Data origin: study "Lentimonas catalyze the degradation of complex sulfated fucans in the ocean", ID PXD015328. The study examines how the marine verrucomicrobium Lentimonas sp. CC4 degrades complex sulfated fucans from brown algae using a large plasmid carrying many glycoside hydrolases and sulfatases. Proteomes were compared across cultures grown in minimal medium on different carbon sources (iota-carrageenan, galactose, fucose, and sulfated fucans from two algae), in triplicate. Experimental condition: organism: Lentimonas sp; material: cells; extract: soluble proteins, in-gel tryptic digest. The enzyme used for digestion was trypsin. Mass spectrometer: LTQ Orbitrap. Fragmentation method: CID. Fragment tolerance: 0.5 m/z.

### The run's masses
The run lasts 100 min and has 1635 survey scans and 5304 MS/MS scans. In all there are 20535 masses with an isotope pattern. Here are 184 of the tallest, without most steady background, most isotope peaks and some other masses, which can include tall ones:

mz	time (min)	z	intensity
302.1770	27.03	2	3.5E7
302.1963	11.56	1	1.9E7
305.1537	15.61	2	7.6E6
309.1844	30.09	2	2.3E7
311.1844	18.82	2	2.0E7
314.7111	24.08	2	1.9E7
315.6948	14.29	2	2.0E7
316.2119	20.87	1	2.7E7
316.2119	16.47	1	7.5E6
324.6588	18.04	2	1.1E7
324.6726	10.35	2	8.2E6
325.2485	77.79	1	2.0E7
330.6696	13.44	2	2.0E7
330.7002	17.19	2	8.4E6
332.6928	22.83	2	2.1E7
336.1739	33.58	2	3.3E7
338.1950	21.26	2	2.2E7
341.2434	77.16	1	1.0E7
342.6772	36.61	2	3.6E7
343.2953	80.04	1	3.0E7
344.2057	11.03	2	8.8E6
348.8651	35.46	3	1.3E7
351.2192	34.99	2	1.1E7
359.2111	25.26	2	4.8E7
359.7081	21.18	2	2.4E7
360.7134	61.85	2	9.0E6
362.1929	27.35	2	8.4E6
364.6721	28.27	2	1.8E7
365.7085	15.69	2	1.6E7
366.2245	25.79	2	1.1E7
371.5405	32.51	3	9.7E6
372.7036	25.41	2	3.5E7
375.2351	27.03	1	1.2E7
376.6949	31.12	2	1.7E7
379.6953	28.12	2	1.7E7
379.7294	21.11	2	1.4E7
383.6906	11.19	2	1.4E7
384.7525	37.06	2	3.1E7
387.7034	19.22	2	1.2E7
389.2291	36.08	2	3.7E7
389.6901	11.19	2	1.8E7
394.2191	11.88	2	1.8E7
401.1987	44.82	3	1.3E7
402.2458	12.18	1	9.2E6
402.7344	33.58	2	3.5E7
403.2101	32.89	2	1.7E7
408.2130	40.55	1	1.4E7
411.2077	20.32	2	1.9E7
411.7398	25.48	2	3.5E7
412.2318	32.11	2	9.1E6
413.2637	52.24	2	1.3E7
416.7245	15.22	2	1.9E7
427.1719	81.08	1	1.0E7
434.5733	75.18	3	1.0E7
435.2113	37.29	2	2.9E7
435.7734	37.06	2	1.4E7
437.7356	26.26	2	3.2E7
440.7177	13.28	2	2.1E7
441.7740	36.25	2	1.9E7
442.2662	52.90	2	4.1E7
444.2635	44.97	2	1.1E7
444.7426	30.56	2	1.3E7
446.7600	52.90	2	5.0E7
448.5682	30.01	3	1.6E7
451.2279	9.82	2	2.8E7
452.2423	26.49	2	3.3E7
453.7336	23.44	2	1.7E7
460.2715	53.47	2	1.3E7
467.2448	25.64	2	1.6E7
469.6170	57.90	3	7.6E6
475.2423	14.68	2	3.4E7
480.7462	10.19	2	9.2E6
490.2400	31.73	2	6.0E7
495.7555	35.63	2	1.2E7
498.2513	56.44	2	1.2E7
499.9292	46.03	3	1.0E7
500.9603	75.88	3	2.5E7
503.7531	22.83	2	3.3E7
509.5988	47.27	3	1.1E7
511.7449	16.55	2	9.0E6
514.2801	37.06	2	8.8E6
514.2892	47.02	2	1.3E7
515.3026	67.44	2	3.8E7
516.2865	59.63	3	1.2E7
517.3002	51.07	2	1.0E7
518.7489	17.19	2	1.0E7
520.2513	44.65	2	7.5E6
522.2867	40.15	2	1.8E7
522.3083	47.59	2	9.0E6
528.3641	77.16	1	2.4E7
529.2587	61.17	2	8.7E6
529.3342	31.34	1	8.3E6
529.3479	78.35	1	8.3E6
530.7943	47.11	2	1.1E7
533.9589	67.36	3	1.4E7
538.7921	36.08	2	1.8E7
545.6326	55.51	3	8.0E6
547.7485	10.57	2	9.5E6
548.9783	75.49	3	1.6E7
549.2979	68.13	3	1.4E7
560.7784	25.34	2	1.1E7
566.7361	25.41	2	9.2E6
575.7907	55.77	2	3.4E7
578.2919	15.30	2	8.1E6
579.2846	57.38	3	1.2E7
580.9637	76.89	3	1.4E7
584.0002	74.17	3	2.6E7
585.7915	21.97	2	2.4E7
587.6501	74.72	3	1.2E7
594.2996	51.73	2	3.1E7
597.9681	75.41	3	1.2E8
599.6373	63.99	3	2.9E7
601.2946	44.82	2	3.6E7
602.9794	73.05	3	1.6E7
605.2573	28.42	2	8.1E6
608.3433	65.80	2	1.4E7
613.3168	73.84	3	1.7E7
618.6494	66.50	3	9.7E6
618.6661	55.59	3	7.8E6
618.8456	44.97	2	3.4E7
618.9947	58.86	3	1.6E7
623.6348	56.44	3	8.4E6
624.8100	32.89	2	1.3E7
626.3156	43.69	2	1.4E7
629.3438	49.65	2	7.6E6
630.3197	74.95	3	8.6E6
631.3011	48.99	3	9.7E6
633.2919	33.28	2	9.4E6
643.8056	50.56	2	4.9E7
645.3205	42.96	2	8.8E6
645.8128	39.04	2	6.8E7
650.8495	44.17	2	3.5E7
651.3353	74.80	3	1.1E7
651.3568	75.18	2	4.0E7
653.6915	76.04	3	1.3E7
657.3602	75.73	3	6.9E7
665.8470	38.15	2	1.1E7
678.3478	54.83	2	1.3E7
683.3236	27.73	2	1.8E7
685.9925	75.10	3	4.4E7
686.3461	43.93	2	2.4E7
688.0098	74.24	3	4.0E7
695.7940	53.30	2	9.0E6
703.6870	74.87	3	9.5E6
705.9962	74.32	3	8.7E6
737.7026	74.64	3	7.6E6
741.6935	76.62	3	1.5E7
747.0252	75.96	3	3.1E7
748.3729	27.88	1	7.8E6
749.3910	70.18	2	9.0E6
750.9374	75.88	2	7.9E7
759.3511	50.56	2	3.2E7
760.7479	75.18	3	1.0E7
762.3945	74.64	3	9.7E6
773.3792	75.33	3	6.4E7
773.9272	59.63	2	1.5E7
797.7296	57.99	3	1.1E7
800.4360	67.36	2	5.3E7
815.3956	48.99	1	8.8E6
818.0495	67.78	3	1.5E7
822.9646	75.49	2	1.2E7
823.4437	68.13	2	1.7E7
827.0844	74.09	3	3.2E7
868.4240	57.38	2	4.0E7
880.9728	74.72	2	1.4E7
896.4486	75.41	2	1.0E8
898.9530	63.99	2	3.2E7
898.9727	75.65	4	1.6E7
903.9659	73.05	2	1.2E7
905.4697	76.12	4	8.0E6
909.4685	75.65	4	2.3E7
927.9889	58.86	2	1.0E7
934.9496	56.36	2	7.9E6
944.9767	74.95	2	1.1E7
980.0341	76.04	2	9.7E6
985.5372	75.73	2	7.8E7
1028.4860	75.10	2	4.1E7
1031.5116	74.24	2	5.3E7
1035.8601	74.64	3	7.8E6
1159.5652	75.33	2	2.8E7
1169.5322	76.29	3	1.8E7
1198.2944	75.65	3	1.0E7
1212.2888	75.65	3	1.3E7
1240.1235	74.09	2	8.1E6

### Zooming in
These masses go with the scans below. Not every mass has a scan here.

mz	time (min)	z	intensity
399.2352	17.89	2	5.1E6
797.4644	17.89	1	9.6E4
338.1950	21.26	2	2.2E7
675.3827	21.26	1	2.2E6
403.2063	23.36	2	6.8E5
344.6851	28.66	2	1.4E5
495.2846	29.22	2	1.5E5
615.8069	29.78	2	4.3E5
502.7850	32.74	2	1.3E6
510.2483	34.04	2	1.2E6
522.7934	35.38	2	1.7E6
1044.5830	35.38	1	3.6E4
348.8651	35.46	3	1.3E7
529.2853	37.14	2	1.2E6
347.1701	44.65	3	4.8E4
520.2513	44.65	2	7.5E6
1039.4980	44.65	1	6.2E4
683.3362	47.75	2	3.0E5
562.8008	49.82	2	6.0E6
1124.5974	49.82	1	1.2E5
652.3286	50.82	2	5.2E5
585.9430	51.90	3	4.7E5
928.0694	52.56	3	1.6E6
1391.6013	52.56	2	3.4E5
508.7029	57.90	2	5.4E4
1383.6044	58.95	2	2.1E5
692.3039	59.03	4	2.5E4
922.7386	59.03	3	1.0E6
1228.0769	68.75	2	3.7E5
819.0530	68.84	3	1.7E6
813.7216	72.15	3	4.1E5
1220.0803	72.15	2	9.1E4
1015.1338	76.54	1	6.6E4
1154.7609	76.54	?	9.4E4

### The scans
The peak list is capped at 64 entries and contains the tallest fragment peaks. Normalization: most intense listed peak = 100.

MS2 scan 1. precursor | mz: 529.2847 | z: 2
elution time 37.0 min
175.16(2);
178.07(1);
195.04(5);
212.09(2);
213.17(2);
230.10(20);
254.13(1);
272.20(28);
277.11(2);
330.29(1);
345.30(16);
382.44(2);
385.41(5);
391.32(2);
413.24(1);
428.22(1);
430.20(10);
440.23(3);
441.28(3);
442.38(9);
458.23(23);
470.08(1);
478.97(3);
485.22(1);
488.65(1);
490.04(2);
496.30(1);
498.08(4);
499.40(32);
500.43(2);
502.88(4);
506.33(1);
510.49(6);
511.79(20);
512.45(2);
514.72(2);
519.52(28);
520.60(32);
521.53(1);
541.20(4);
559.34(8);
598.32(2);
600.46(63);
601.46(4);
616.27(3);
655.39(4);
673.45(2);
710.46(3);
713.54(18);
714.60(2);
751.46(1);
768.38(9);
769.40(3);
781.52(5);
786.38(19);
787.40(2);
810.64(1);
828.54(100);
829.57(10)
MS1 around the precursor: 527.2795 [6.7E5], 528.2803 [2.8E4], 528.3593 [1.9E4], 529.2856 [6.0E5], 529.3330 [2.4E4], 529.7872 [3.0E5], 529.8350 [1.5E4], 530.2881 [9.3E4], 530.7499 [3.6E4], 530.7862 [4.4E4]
Ions assigned:
175.16,y1
272.20,y2
385.41,y3
442.38,y4
499.40,y5
600.46,y6
713.54,y7
828.54,y8
478.97,y9^2
230.10,b2
345.30,b3
458.23,b4
559.34,b5
616.27,b6
786.38,b8
440.23,b4-18
598.32,b6-18
655.39,b7-18
768.38,b8-18
520.60,precursor-18^2
500.43,y5+i
601.46,y6+i
714.60,y7+i
787.40,b8+i
829.57,y8+i
Leading candidate: TQDITGGLPR
ID confidence: 99%
Alternatives: n/a

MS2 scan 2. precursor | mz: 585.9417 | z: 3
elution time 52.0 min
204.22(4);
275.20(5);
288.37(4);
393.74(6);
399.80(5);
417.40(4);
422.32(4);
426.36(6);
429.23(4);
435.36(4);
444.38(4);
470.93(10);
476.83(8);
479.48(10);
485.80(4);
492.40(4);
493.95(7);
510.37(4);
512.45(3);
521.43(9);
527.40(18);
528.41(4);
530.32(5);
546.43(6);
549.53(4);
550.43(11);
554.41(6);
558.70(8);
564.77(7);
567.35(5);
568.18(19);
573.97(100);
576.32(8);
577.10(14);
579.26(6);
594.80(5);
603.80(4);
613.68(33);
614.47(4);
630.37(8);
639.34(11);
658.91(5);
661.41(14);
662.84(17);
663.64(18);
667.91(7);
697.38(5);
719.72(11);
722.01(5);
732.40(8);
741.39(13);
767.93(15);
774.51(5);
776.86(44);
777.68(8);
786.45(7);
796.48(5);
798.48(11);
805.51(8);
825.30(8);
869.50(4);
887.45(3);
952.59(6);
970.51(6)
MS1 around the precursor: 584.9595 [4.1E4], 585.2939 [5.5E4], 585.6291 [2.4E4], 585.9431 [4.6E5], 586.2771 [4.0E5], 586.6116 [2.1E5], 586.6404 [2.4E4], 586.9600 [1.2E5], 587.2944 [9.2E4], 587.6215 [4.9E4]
Ions assigned:
204.22,y2
275.20,y3
422.32,y4
479.48,y5
550.43,y6
798.48,y8
970.51,y10
485.80,y10^2
568.18,b6
786.45,b8
887.45,b9
444.38,b9^2
530.32,b11^2
639.34,b13^2
667.91,b14^2
741.39,b15^2
776.86,b16^2
805.51,b17^2
470.93,b10-18^2
732.40,b15-18^2
767.93,b16-18^2
521.43,y11^2 or b11-18^2
Leading candidate: SAHGTNFATATM[+15.9949]AGFAGK
ID confidence: 99%
Alternatives: n/a

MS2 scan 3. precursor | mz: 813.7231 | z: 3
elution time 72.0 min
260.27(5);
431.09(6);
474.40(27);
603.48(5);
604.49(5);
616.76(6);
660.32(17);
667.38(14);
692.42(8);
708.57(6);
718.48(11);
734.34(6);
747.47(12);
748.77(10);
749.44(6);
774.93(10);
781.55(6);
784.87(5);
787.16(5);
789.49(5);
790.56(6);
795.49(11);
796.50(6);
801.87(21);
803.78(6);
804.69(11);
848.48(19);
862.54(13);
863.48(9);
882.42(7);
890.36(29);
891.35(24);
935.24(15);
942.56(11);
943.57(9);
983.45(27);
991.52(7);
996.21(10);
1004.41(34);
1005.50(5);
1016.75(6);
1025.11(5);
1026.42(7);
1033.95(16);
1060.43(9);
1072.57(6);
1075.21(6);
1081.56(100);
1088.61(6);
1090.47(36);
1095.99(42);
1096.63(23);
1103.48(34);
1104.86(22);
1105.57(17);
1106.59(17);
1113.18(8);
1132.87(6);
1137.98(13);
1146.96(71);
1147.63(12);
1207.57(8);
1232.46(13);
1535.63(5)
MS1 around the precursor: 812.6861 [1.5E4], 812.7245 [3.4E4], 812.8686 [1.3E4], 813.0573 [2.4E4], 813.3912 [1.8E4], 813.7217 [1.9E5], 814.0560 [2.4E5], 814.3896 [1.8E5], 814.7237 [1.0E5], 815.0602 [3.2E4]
Ions assigned:
260.27,y2
474.40,y4
603.48,y5
660.32,y6
747.47,y7
862.54,y8
991.52,y9
1207.57,y11
718.48,y13^2
774.93,y14^2
848.48,y15^2
1104.86,y20^2
431.09,b4
1004.41,b9
1103.48,b10
1232.46,b11
616.76,b11^2
667.38,b12^2
789.49,b14^2
983.45,b18^2
1033.95,b19^2
1090.47,b20^2
1146.96,b21^2
1088.61,y10-18
996.21,y18-18^2
1060.43,y19-18^2
1095.99,y20-18^2
1025.11,b19-18^2
1081.56,b20-18^2
1137.98,b21-18^2
863.48,y8+i
1005.50,b9+i
Leading candidate: MVAEDPTFIVETDEDSGETILK
ID confidence: 99%
Alternatives: n/a

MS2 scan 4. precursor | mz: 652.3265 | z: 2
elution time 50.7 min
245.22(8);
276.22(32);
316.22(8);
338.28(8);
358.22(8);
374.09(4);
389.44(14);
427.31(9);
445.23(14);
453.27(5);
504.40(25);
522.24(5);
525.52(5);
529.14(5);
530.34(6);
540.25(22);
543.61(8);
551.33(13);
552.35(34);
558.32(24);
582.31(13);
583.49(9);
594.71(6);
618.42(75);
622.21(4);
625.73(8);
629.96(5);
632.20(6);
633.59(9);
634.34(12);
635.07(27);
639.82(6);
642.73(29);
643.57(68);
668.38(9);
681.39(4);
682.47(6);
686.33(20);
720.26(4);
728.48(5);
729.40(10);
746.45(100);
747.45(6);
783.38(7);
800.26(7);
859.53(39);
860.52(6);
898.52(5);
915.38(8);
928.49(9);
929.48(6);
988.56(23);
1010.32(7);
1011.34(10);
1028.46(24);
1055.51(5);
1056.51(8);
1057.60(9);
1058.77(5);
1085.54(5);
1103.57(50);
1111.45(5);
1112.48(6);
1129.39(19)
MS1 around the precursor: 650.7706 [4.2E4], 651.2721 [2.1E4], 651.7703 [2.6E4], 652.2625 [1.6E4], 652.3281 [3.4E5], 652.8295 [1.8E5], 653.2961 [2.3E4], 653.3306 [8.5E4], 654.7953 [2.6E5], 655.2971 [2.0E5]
Ions assigned:
276.22,y2
389.44,y3
504.40,y4
618.42,y5
746.45,y6
859.53,y7
988.56,y8
1103.57,y9
552.35,y9^2
316.22,b3
445.23,b4
558.32,b5
686.33,b6
915.38,b8
1028.46,b9
728.48,y6-18
729.40,y6-17
1085.54,y9-18
427.31,b4-18
540.25,b5-18
668.38,b6-18
783.38,b7-17
898.52,b8-17
1112.48,b10-17
530.34,a5
643.57,precursor-18^2
747.45,y6+i
860.52,y7+i
Leading candidate: SLDELQNDITR
ID confidence: 99%
Alternatives: n/a

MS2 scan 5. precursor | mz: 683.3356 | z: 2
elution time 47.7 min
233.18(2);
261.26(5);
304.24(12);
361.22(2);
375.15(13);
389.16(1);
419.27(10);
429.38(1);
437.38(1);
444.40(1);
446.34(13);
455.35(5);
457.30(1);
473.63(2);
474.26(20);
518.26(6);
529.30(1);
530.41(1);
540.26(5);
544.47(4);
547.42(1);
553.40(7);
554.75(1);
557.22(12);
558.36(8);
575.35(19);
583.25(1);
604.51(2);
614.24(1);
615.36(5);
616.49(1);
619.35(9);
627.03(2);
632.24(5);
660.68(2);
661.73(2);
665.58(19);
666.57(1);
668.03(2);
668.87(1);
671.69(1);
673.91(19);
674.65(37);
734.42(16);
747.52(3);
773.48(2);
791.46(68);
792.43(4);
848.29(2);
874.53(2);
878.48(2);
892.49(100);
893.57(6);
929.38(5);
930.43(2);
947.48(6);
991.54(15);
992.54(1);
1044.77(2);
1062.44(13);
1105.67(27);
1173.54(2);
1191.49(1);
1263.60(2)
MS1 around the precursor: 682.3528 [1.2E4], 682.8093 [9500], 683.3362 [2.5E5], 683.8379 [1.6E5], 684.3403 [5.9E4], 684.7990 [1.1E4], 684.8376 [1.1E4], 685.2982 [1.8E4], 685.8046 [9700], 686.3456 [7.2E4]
Ions assigned:
304.24,y2
419.27,y3
518.26,y4
619.35,y5
734.42,y6
791.46,y7
892.49,y8
991.54,y9
1105.67,y10
553.40,y10^2
627.03,y11^2
261.26,b2
375.15,b3
474.26,b4
575.35,b5
747.52,b7
947.48,b9
1062.44,b10
874.53,y8-18
544.47,y10-18^2
557.22,b5-18
615.36,b6-17
446.34,a4
674.65,precursor-18^2
616.49,b6-17+i
792.43,y7+i
893.57,y8+i
992.54,y9+i
Leading candidate: IFNVTGDTVDER
ID confidence: 99%
Alternatives: n/a

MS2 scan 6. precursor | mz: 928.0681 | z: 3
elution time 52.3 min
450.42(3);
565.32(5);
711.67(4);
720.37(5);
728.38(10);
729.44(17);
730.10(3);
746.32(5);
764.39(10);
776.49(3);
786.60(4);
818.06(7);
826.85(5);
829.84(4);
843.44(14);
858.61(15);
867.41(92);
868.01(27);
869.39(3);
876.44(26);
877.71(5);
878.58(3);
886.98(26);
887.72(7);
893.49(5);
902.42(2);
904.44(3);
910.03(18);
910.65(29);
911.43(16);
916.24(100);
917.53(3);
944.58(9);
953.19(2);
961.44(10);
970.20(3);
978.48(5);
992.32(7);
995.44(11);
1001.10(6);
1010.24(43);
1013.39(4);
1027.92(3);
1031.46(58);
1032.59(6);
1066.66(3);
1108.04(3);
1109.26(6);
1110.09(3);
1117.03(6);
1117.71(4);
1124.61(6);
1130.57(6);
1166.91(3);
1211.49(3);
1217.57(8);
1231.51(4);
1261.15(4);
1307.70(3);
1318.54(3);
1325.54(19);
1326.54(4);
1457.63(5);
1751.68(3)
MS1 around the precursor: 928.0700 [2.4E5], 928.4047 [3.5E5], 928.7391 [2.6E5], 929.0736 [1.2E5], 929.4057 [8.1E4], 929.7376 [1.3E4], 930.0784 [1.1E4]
Ions assigned:
565.32,y5
728.38,y6
843.44,y7
944.58,y8
1031.46,y9
1130.57,y10
1231.51,y11
1457.63,y13
729.44,y13^2
786.60,y14^2
829.84,y15^2
886.98,y16^2
1010.24,y18^2
1066.66,y19^2
1117.03,y20^2
764.39,b7
1124.61,b10
1211.49,b11
1325.54,b12
776.49,b14^2
826.85,b15^2
1751.68,b16
876.44,b16^2
1027.92,b19^2
1217.57,b22^2
1261.15,b23^2
1013.39,y9-18
720.37,y13-18^2
1001.10,y18-18^2
1108.04,y20-18^2
746.32,b7-18
893.49,b8-18
1307.70,b12-18
818.06,b15-18^2
867.41,b16-18^2
961.44,b18-18^2
1032.59,y9+i
1326.54,b12+i
Leading candidate: EAGYETIM[+15.9949]VNSNPETVSTDYDTSDK
ID confidence: 99%
Alternatives: n/a

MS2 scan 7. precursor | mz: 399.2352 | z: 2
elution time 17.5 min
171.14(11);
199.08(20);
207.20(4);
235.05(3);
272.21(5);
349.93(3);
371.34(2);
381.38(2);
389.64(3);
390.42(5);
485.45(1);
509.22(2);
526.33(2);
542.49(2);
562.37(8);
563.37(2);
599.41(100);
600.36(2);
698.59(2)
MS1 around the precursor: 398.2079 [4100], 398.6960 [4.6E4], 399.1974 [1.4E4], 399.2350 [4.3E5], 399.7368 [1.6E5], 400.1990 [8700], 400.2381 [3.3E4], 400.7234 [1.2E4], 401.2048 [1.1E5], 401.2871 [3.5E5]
Ions assigned:
272.21,y2
371.34,y3
599.41,y6
349.93,y7^2
199.08,b2
526.33,b6
509.22,b6-17
171.14,a2
390.42,precursor-18^2
600.36,y6+i
Leading candidate: VVGGNVPR
ID confidence: 99%
Alternatives: n/a

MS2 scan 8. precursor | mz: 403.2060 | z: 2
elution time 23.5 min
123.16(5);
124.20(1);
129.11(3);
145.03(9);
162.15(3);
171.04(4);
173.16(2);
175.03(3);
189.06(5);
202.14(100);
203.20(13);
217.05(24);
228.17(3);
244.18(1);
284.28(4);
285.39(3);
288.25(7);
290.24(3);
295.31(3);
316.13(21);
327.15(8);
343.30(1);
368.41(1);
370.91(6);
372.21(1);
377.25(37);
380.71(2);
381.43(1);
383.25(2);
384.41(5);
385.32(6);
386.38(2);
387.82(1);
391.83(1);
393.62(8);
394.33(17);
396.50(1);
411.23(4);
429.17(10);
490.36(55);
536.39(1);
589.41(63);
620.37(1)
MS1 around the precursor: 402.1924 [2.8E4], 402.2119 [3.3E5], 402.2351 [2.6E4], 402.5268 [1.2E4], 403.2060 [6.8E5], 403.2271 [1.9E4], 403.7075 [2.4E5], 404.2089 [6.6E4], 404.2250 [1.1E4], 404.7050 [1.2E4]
Ions assigned:
290.24,y2
377.25,y3
490.36,y4
589.41,y5
295.31,y5^2
217.05,b2
316.13,b3
429.17,b4
411.23,b4-18
189.06,a2
288.25,a3
394.33,precursor-18^2
Leading candidate: TDVLSDR
ID confidence: 80%
Alternatives: something unlisted - 20%

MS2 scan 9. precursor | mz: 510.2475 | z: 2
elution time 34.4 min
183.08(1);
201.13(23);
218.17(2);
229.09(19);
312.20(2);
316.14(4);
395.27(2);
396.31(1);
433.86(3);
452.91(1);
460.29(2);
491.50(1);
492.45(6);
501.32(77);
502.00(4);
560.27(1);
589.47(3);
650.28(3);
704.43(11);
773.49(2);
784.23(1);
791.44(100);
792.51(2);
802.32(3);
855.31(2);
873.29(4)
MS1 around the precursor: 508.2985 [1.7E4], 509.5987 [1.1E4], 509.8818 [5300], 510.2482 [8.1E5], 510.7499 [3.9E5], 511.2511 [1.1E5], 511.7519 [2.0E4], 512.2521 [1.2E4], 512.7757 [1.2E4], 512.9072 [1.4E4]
Ions assigned:
218.17,y2
589.47,y5
704.43,y6
791.44,y7
229.09,b2
316.14,b3
560.27,b5
802.32,b7
873.29,b8
855.31,b8-18
201.13,a2 or y2-17
501.32,precursor-18^2
792.51,y7+i
Leading candidate: DLSDEEIAK
ID confidence: 99%
Alternatives: n/a

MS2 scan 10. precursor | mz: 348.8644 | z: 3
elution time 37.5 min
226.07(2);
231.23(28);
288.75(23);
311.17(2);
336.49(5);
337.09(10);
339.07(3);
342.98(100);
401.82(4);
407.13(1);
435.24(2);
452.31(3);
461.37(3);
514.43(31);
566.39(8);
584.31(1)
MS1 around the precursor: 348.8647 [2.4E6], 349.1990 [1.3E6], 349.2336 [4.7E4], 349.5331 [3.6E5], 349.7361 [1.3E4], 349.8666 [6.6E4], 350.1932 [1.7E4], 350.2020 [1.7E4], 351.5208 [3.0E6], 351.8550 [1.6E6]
Ions assigned:
461.37,y4
231.23,y4^2
288.75,y5^2
401.82,y7^2
584.31,b5
339.07,b3-17
452.31,b4-17
566.39,b5-18
342.98,precursor-18^3
Leading candidate: QNILDTGKR
ID confidence: 99%
Alternatives: n/a

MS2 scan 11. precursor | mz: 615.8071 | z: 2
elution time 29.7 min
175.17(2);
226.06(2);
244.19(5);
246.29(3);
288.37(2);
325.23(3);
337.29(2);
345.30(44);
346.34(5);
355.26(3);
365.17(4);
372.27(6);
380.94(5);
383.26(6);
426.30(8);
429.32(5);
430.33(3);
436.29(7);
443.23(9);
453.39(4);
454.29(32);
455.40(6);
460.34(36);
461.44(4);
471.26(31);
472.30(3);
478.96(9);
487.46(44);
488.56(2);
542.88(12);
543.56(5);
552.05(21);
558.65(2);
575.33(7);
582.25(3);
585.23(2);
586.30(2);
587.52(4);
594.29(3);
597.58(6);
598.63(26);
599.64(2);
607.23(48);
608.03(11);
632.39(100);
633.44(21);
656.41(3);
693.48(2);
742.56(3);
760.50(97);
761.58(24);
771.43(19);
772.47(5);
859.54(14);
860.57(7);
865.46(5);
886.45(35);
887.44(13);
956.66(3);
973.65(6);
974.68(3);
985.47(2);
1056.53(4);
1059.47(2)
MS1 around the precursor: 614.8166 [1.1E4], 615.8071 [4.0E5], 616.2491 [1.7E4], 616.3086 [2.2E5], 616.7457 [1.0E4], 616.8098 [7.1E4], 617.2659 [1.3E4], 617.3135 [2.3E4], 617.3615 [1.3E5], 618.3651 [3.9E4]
Ions assigned:
175.17,y1
246.29,y2
345.30,y3
460.34,y4
575.33,y5
632.39,y6
760.50,y7
859.54,y8
973.65,y9
487.46,y9^2
552.05,y10^2
372.27,b4
471.26,b5
656.41,b7
771.43,b8
886.45,b9
985.47,b10
1056.53,b11
542.88,y10-18^2
355.26,b4-17
453.39,b5-18
454.29,b5-17
443.23,a5 or y4-17
607.23,precursor-18^2
455.40,b5-17+i
461.44,y4+i
472.30,b5+i
633.44,y6+i
761.58,y7+i
772.47,b8+i
860.57,y8+i
887.44,b9+i
974.68,y9+i
Leading candidate: GAENVKGDDVAR
ID confidence: 99%
Alternatives: n/a

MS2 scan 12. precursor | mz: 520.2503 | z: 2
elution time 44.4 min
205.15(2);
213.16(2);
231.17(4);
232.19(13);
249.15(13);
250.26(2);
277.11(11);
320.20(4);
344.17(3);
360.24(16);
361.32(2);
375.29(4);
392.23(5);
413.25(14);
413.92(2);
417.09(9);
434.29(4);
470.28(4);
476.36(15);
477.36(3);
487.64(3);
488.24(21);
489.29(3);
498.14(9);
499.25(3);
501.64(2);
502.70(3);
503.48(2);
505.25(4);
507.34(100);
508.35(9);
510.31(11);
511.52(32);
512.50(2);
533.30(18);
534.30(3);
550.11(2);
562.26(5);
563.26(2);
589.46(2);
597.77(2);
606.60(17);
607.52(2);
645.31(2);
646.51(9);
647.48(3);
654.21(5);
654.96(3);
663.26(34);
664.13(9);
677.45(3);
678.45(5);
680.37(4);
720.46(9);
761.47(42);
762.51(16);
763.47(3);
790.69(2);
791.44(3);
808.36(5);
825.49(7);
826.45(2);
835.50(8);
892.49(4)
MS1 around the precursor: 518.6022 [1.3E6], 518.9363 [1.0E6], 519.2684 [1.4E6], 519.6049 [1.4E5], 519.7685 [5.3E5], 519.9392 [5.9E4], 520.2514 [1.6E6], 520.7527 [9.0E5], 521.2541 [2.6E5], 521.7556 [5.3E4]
Ions assigned:
232.19,y2
360.24,y3
507.34,y4
720.46,y6
835.50,y7
892.49,y8
205.15,b2
320.20,b3
434.29,b4
533.30,b5
680.37,b6
808.36,b7
589.46,y5-17
663.26,b6-17
791.44,b7-17
511.52,precursor-18^2
361.32,y3+i
508.35,y4+i
534.30,b5+i
664.13,b6-17+i
Leading candidate: FGDNVFQGR
ID confidence: 99%
Alternatives: n/a

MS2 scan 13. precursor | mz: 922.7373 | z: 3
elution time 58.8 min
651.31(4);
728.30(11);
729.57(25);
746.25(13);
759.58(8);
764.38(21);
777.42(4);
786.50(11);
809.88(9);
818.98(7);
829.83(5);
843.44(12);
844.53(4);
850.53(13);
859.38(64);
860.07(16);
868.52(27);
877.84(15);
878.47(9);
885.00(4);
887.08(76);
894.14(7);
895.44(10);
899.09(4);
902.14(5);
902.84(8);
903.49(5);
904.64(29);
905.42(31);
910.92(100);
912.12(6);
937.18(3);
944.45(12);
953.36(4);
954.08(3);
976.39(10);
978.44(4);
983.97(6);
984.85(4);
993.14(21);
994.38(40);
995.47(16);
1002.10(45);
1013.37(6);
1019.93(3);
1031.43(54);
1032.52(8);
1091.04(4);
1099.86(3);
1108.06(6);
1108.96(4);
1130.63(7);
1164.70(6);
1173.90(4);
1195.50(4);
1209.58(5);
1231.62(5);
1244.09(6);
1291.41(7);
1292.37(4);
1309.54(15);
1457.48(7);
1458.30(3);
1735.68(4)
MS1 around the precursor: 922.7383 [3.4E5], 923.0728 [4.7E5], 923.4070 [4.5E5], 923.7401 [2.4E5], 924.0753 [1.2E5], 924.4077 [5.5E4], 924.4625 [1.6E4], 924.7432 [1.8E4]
Compared with scan 6, this peptide measures about 15.99 Da lighter. Shared peaks include that scan's y8, y9, y10, y11, y13^2, y14^2, y15^2 and y16^2. Shifted by that mass, divided by the ion's charge: scan 6's b11 to 1195.50, b12 to 1309.54, b15^2 to 818.98, b16 to 1735.68, b16^2 to 868.52.
Ions assigned:
728.30,y6
843.44,y7
944.45,y8
1031.43,y9
1130.63,y10
1231.62,y11
729.57,y13^2
786.50,y14^2
829.83,y15^2
887.08,y16^2
1002.10,y18^2
651.31,b6
764.38,b7
895.44,b8
994.38,b9
1195.50,b11
1309.54,b12
818.98,b15^2
1735.68,b16
868.52,b16^2
1019.93,b19^2
1209.58,b22^2
1013.37,y9-18
777.42,y14-18^2
877.84,y16-18^2
993.14,y18-18^2
976.39,b9-18
809.88,b15-18^2
859.38,b16-18^2
902.84,b17-18^2
1244.09,b23-18^2
844.53,y7+i
995.47,b9+i
1032.52,y9+i
Leading candidate: EAGYETIMVNSNPETVSTDYDTSDK
ID confidence: 99%
Alternatives: n/a

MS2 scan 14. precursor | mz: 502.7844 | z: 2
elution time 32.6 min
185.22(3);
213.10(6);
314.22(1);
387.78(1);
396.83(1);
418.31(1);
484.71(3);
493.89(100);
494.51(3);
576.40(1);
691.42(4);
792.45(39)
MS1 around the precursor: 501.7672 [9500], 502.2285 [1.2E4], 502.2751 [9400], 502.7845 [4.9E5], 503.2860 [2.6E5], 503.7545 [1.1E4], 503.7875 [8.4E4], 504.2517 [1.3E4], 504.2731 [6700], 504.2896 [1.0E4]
Ions assigned:
418.31,y4
576.40,y6
691.42,y7
792.45,y8
213.10,b2
314.22,b3
185.22,a2
493.89,precursor-18^2
Leading candidate: VLTDASTLGK
ID confidence: 90%
Alternatives: n/a

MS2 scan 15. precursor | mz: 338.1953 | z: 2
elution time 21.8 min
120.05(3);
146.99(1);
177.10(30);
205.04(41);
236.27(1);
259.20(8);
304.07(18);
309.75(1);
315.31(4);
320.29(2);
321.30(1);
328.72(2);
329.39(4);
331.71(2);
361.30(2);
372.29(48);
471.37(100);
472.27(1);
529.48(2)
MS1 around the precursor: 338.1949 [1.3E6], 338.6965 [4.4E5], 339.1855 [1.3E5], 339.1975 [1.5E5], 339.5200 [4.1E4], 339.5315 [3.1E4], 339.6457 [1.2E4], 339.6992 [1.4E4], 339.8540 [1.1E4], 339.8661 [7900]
Ions assigned:
315.31,y3
372.29,y4
471.37,y5
205.04,b2
304.07,b3
177.10,a2
329.39,precursor-18^2
120.05,imm. F
472.27,y5+i
Leading candidate: GFVGPAK
ID confidence: 98%
Alternatives: n/a

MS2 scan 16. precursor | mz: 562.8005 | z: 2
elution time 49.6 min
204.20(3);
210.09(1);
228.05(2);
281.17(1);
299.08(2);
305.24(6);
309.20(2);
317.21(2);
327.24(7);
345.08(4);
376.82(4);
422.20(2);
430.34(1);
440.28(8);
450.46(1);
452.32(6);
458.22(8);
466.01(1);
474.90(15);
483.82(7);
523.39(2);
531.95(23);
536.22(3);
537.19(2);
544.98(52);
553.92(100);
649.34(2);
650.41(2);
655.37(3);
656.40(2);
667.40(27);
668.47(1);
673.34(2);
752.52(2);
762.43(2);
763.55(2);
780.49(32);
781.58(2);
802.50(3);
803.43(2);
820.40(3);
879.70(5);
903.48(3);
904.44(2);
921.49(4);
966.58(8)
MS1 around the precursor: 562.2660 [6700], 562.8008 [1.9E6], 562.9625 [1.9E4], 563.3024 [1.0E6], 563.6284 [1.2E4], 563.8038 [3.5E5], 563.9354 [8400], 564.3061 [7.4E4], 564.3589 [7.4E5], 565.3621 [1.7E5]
Ions assigned:
204.20,y2
305.24,y3
452.32,y4
667.40,y6
780.49,y7
966.58,y9
483.82,y9^2
345.08,b4
458.22,b5
820.40,b8
921.49,b9
536.22,y5-17
474.90,y9-18^2
327.24,b4-18
655.37,b7-18
802.50,b8-18
903.48,b9-18
440.28,b5-18 or y8^2
553.92,precursor-18^2
668.47,y6+i
781.58,y7+i
Leading candidate: GTSVLNTFTGK
ID confidence: 99%
Alternatives: n/a

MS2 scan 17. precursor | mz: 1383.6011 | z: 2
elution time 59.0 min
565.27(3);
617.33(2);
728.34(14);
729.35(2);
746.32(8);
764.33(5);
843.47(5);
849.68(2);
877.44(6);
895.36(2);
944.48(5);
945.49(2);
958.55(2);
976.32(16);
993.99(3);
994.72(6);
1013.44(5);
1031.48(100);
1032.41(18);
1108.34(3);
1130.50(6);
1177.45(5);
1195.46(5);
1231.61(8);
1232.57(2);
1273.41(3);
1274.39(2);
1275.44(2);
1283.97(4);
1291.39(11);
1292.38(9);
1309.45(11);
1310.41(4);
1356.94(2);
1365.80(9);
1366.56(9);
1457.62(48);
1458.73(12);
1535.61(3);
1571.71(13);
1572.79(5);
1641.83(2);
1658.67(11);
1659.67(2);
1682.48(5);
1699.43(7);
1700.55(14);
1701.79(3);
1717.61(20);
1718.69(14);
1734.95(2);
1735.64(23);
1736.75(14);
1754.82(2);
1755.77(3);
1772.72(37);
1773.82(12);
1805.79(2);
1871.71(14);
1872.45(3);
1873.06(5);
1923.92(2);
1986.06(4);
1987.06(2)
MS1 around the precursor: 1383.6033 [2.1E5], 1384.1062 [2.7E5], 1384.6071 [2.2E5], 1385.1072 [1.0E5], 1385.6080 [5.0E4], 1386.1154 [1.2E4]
The same neutral mass as scan 13, at another charge and at about the same time. The peaks in common include that scan's b12, b16, y6, y7, y8, y9, y10 and y11.
Ions assigned:
565.27,y5
728.34,y6
843.47,y7
944.48,y8
1031.48,y9
1130.50,y10
1231.61,y11
1457.62,y13
1571.71,y14
1658.67,y15
1772.72,y16
1871.71,y17
764.33,b7
895.36,b8
1108.34,b10
1195.46,b11
1309.45,b12
1535.61,b14
1735.64,b16
1923.92,b18
1013.44,y9-18
1755.77,y16-17
746.32,b7-18
877.44,b8-18
976.32,b9-18
1177.45,b11-18
1291.39,b12-18
1717.61,b16-18
1805.79,b17-17
729.35,y6+i
945.49,y8+i
1032.41,y9+i
1232.57,y11+i
1292.38,b12-18+i
1310.41,b12+i
1458.73,y13+i
1572.79,y14+i
1659.67,y15+i
1718.69,b16-18+i
1736.75,b16+i
1773.82,y16+i
Leading candidate: EAGYETIMVNSNPETVSTDYDTSDK
ID confidence: 99%
Alternatives: n/a

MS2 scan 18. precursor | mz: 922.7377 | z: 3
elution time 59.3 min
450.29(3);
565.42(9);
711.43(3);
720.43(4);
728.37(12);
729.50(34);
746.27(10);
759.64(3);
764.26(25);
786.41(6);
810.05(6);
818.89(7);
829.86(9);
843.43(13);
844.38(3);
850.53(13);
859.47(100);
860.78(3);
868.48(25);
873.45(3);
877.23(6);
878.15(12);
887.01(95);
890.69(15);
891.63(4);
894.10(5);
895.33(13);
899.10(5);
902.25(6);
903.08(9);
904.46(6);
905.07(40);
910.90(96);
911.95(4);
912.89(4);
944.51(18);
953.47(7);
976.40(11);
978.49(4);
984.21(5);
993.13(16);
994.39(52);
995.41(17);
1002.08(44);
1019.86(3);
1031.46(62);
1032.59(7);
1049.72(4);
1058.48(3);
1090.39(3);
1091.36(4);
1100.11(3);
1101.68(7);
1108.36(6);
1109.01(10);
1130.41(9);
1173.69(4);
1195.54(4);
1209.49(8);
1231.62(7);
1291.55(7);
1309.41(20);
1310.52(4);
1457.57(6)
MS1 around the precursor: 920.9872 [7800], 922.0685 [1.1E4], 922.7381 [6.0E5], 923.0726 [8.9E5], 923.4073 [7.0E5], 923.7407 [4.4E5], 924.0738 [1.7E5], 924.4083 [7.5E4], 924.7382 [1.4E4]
Same precursor as scan 13. Recurring here: that scan's y9, y10, y11, y13^2, y14^2, y15^2, y16^2 and y18^2.
Ions assigned:
450.29,y4
565.42,y5
728.37,y6
843.43,y7
944.51,y8
1031.46,y9
1130.41,y10
1231.62,y11
1457.57,y13
729.50,y13^2
786.41,y14^2
829.86,y15^2
887.01,y16^2
1002.08,y18^2
1058.48,y19^2
1109.01,y20^2
1173.69,y21^2
764.26,b7
895.33,b8
994.39,b9
1195.54,b11
1309.41,b12
818.89,b15^2
868.48,b16^2
1101.68,b20^2
878.15,y16-18^2
993.13,y18-18^2
746.27,b7-18
976.40,b9-18
810.05,b15-18^2
859.47,b16-18^2
903.08,b17-18^2
844.38,y7+i
995.41,b9+i
1032.59,y9+i
1310.52,b12+i
Leading candidate: EAGYETIMVNSNPETVSTDYDTSDK
ID confidence: 99%
Alternatives: n/a

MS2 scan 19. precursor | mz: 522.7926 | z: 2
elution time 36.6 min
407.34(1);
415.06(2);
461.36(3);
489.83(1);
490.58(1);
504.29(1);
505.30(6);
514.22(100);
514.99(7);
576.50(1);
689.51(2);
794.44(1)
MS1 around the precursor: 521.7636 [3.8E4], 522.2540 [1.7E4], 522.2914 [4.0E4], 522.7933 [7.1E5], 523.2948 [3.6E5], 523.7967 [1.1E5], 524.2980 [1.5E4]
Ions assigned:
461.36,y4
514.22,precursor-18^2
Leading candidate: QNILDTGKR
ID confidence: 90%
Alternatives: n/a

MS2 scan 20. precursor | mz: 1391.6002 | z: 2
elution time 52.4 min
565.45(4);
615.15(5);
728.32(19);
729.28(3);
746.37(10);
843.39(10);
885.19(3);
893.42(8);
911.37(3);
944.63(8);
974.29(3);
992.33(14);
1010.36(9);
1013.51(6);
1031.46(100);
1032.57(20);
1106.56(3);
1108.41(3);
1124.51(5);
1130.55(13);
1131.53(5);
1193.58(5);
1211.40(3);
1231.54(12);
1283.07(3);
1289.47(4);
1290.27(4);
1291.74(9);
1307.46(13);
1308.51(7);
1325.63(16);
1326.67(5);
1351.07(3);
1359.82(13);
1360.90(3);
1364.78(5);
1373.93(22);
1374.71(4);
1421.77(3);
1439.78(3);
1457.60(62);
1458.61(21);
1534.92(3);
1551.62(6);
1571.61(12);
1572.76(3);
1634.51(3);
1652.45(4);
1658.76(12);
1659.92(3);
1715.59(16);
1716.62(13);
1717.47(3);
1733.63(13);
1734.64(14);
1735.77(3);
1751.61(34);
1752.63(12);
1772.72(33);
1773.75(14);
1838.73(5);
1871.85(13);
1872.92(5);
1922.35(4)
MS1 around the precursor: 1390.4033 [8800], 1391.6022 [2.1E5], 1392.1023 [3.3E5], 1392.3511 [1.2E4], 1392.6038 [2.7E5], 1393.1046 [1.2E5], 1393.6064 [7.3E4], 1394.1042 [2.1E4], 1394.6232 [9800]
The same neutral mass as scan 6, at another charge and at about the same time. Recurring here: that scan's b16, y5, y6, y7, y9, y10, y11 and y13.
Ions assigned:
565.45,y5
728.32,y6
843.39,y7
1031.46,y9
1130.55,y10
1231.54,y11
1457.60,y13
1571.61,y14
1658.76,y15
1772.72,y16
1871.85,y17
1291.74,y23^2
911.37,b8
1124.51,b10
1211.40,b11
1325.63,b12
1551.62,b14
1751.61,b16
1838.73,b17
1013.51,y9-18
1439.78,y13-18
746.37,b7-18
893.42,b8-18
992.33,b9-18
1106.56,b10-18
1193.58,b11-18
1307.46,b12-18
1010.36,b9 or y18^2
729.28,y6+i
1032.57,y9+i
1131.53,y10+i
1326.67,b12+i
1458.61,y13+i
1572.76,y14+i
1659.92,y15+i
1752.63,b16+i
1773.75,y16+i
1872.92,y17+i
Leading candidate: EAGYETIM[+15.9949]VNSNPETVSTDYDTSDK
ID confidence: 99%
Alternatives: n/a

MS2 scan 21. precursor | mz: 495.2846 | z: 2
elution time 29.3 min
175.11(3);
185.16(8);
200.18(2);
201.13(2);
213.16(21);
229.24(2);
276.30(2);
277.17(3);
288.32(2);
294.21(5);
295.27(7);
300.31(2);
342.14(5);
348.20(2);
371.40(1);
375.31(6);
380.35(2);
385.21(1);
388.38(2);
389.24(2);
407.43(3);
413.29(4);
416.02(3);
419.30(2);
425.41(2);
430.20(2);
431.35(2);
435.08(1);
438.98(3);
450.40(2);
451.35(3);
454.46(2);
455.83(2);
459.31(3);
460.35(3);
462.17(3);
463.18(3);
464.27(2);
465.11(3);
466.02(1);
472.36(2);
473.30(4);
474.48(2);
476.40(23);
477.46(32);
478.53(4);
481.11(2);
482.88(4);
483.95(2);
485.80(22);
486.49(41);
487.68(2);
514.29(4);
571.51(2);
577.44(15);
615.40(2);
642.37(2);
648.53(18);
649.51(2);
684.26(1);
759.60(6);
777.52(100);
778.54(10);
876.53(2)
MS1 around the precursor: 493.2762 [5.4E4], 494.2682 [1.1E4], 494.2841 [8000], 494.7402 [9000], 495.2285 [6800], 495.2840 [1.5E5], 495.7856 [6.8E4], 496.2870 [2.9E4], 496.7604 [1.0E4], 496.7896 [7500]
Ions assigned:
175.11,y1
288.32,y2
375.31,y3
476.40,y4
577.44,y5
648.53,y6
777.52,y7
876.53,y8
438.98,y8^2
213.16,b2
342.14,b3
413.29,b4
514.29,b5
615.40,b6
459.31,y4-17
759.60,y7-18
185.16,a2
486.49,precursor-18^2
649.51,y6+i
778.54,y7+i
Leading candidate: IVEATTSLR
ID confidence: 99%
Alternatives: n/a

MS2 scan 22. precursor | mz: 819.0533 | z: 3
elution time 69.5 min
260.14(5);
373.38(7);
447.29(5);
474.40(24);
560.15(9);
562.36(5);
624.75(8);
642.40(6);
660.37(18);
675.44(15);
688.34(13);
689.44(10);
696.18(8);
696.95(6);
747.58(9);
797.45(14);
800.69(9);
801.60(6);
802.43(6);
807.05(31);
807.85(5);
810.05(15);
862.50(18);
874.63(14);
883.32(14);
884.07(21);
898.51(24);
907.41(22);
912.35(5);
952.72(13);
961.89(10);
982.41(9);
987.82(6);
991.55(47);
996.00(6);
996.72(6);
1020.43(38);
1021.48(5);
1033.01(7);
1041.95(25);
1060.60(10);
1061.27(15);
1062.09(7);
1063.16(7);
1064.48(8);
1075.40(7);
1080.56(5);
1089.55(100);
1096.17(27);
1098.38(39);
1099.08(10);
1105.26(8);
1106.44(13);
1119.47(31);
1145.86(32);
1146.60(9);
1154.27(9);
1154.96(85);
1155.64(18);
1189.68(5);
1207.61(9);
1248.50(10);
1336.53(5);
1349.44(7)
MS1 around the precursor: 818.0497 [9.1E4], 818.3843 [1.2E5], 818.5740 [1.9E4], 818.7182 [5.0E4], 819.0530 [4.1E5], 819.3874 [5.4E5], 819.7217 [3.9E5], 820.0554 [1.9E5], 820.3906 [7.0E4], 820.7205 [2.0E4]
Against scan 3, the neutral mass is about 15.99 Da heavier. Shared peaks include scan 3's y2, y4, y6, y7, y8, y11 and y20^2. Shifted by that mass, divided by the ion's charge: scan 3's b4 to 447.29, b9 to 1020.43, b10 to 1119.47, b11 to 1248.50, b11^2 to 624.75.
Ions assigned:
260.14,y2
373.38,y3
474.40,y4
660.37,y6
747.58,y7
862.50,y8
1106.44,y10
1207.61,y11
1336.53,y12
1105.26,y20^2
447.29,b4
562.36,b5
907.41,b8
1020.43,b9
1119.47,b10
1248.50,b11
624.75,b11^2
1349.44,b12
675.44,b12^2
797.45,b14^2
898.51,b16^2
1041.95,b19^2
1098.38,b20^2
642.40,y6-18
996.00,y18-18^2
1060.60,y19-18^2
1096.17,y20-18^2
982.41,b18-18^2
1033.01,b19-18^2
991.55,y9 or b18^2
1089.55,b20-18^2 or y10-17
1154.96,b21^2 or y21^2
1021.48,b9+i
Leading candidate: M[+15.9949]VAEDPTFIVETDEDSGETILK
ID confidence: 99%
Alternatives: n/a

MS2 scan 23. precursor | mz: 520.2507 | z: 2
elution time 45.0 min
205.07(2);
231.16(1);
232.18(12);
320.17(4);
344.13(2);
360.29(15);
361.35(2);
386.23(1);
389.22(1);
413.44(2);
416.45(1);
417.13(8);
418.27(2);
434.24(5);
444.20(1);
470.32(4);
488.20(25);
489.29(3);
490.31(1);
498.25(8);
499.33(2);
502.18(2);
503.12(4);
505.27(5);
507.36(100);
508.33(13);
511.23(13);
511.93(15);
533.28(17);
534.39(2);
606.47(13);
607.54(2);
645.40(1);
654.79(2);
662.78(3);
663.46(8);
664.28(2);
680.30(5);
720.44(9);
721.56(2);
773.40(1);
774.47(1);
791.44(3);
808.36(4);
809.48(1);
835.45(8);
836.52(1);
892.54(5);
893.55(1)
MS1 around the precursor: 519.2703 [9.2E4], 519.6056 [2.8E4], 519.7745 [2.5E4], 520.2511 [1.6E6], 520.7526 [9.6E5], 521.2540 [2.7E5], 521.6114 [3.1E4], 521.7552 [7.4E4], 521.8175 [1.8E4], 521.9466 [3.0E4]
The same precursor as scan 12. The peaks in common include that scan's b6, b7, y2, y3, y4, y6, y7 and y8.
Ions assigned:
232.18,y2
360.29,y3
507.36,y4
606.47,y5
720.44,y6
835.45,y7
892.54,y8
205.07,b2
320.17,b3
434.24,b4
533.28,b5
680.30,b6
808.36,b7
417.13,b4-17
663.46,b6-17
791.44,b7-17
505.27,a5
511.23,precursor-18^2
361.35,y3+i
508.33,y4+i
534.39,b5+i
607.54,y5+i
664.28,b6-17+i
721.56,y6+i
809.48,b7+i
836.52,y7+i
893.55,y8+i
Leading candidate: FGDNVFQGR
ID confidence: 99%
Alternatives: n/a

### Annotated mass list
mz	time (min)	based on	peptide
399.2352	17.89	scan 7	VVGGNVPR
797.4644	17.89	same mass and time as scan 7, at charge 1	VVGGNVPR
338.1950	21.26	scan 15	GFVGPAK
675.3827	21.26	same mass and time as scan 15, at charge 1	GFVGPAK
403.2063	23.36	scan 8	TDVLSDR (uncertain)
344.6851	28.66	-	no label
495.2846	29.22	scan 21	IVEATTSLR
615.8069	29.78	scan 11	GAENVKGDDVAR
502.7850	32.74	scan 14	VLTDASTLGK
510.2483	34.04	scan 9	DLSDEEIAK
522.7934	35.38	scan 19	QNILDTGKR
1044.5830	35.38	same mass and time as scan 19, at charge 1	QNILDTGKR
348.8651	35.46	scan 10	QNILDTGKR
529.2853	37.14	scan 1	TQDITGGLPR
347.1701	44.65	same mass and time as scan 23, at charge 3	FGDNVFQGR
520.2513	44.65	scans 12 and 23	FGDNVFQGR
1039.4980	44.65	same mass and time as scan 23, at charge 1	FGDNVFQGR
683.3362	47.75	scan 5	IFNVTGDTVDER
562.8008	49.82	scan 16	GTSVLNTFTGK
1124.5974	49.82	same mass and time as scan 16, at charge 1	GTSVLNTFTGK
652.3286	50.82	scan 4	SLDELQNDITR
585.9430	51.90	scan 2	SAHGTNFATATM[+15.9949]AGFAGK
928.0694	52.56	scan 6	EAGYETIM[+15.9949]VNSNPETVSTDYDTSDK
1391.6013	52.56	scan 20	EAGYETIM[+15.9949]VNSNPETVSTDYDTSDK
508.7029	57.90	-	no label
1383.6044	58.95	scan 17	EAGYETIMVNSNPETVSTDYDTSDK
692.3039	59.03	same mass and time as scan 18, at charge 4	EAGYETIMVNSNPETVSTDYDTSDK
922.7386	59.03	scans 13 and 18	EAGYETIMVNSNPETVSTDYDTSDK
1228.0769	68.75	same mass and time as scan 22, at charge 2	M[+15.9949]VAEDPTFIVETDEDSGETILK
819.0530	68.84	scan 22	M[+15.9949]VAEDPTFIVETDEDSGETILK
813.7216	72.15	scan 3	MVAEDPTFIVETDEDSGETILK
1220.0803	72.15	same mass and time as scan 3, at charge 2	MVAEDPTFIVETDEDSGETILK
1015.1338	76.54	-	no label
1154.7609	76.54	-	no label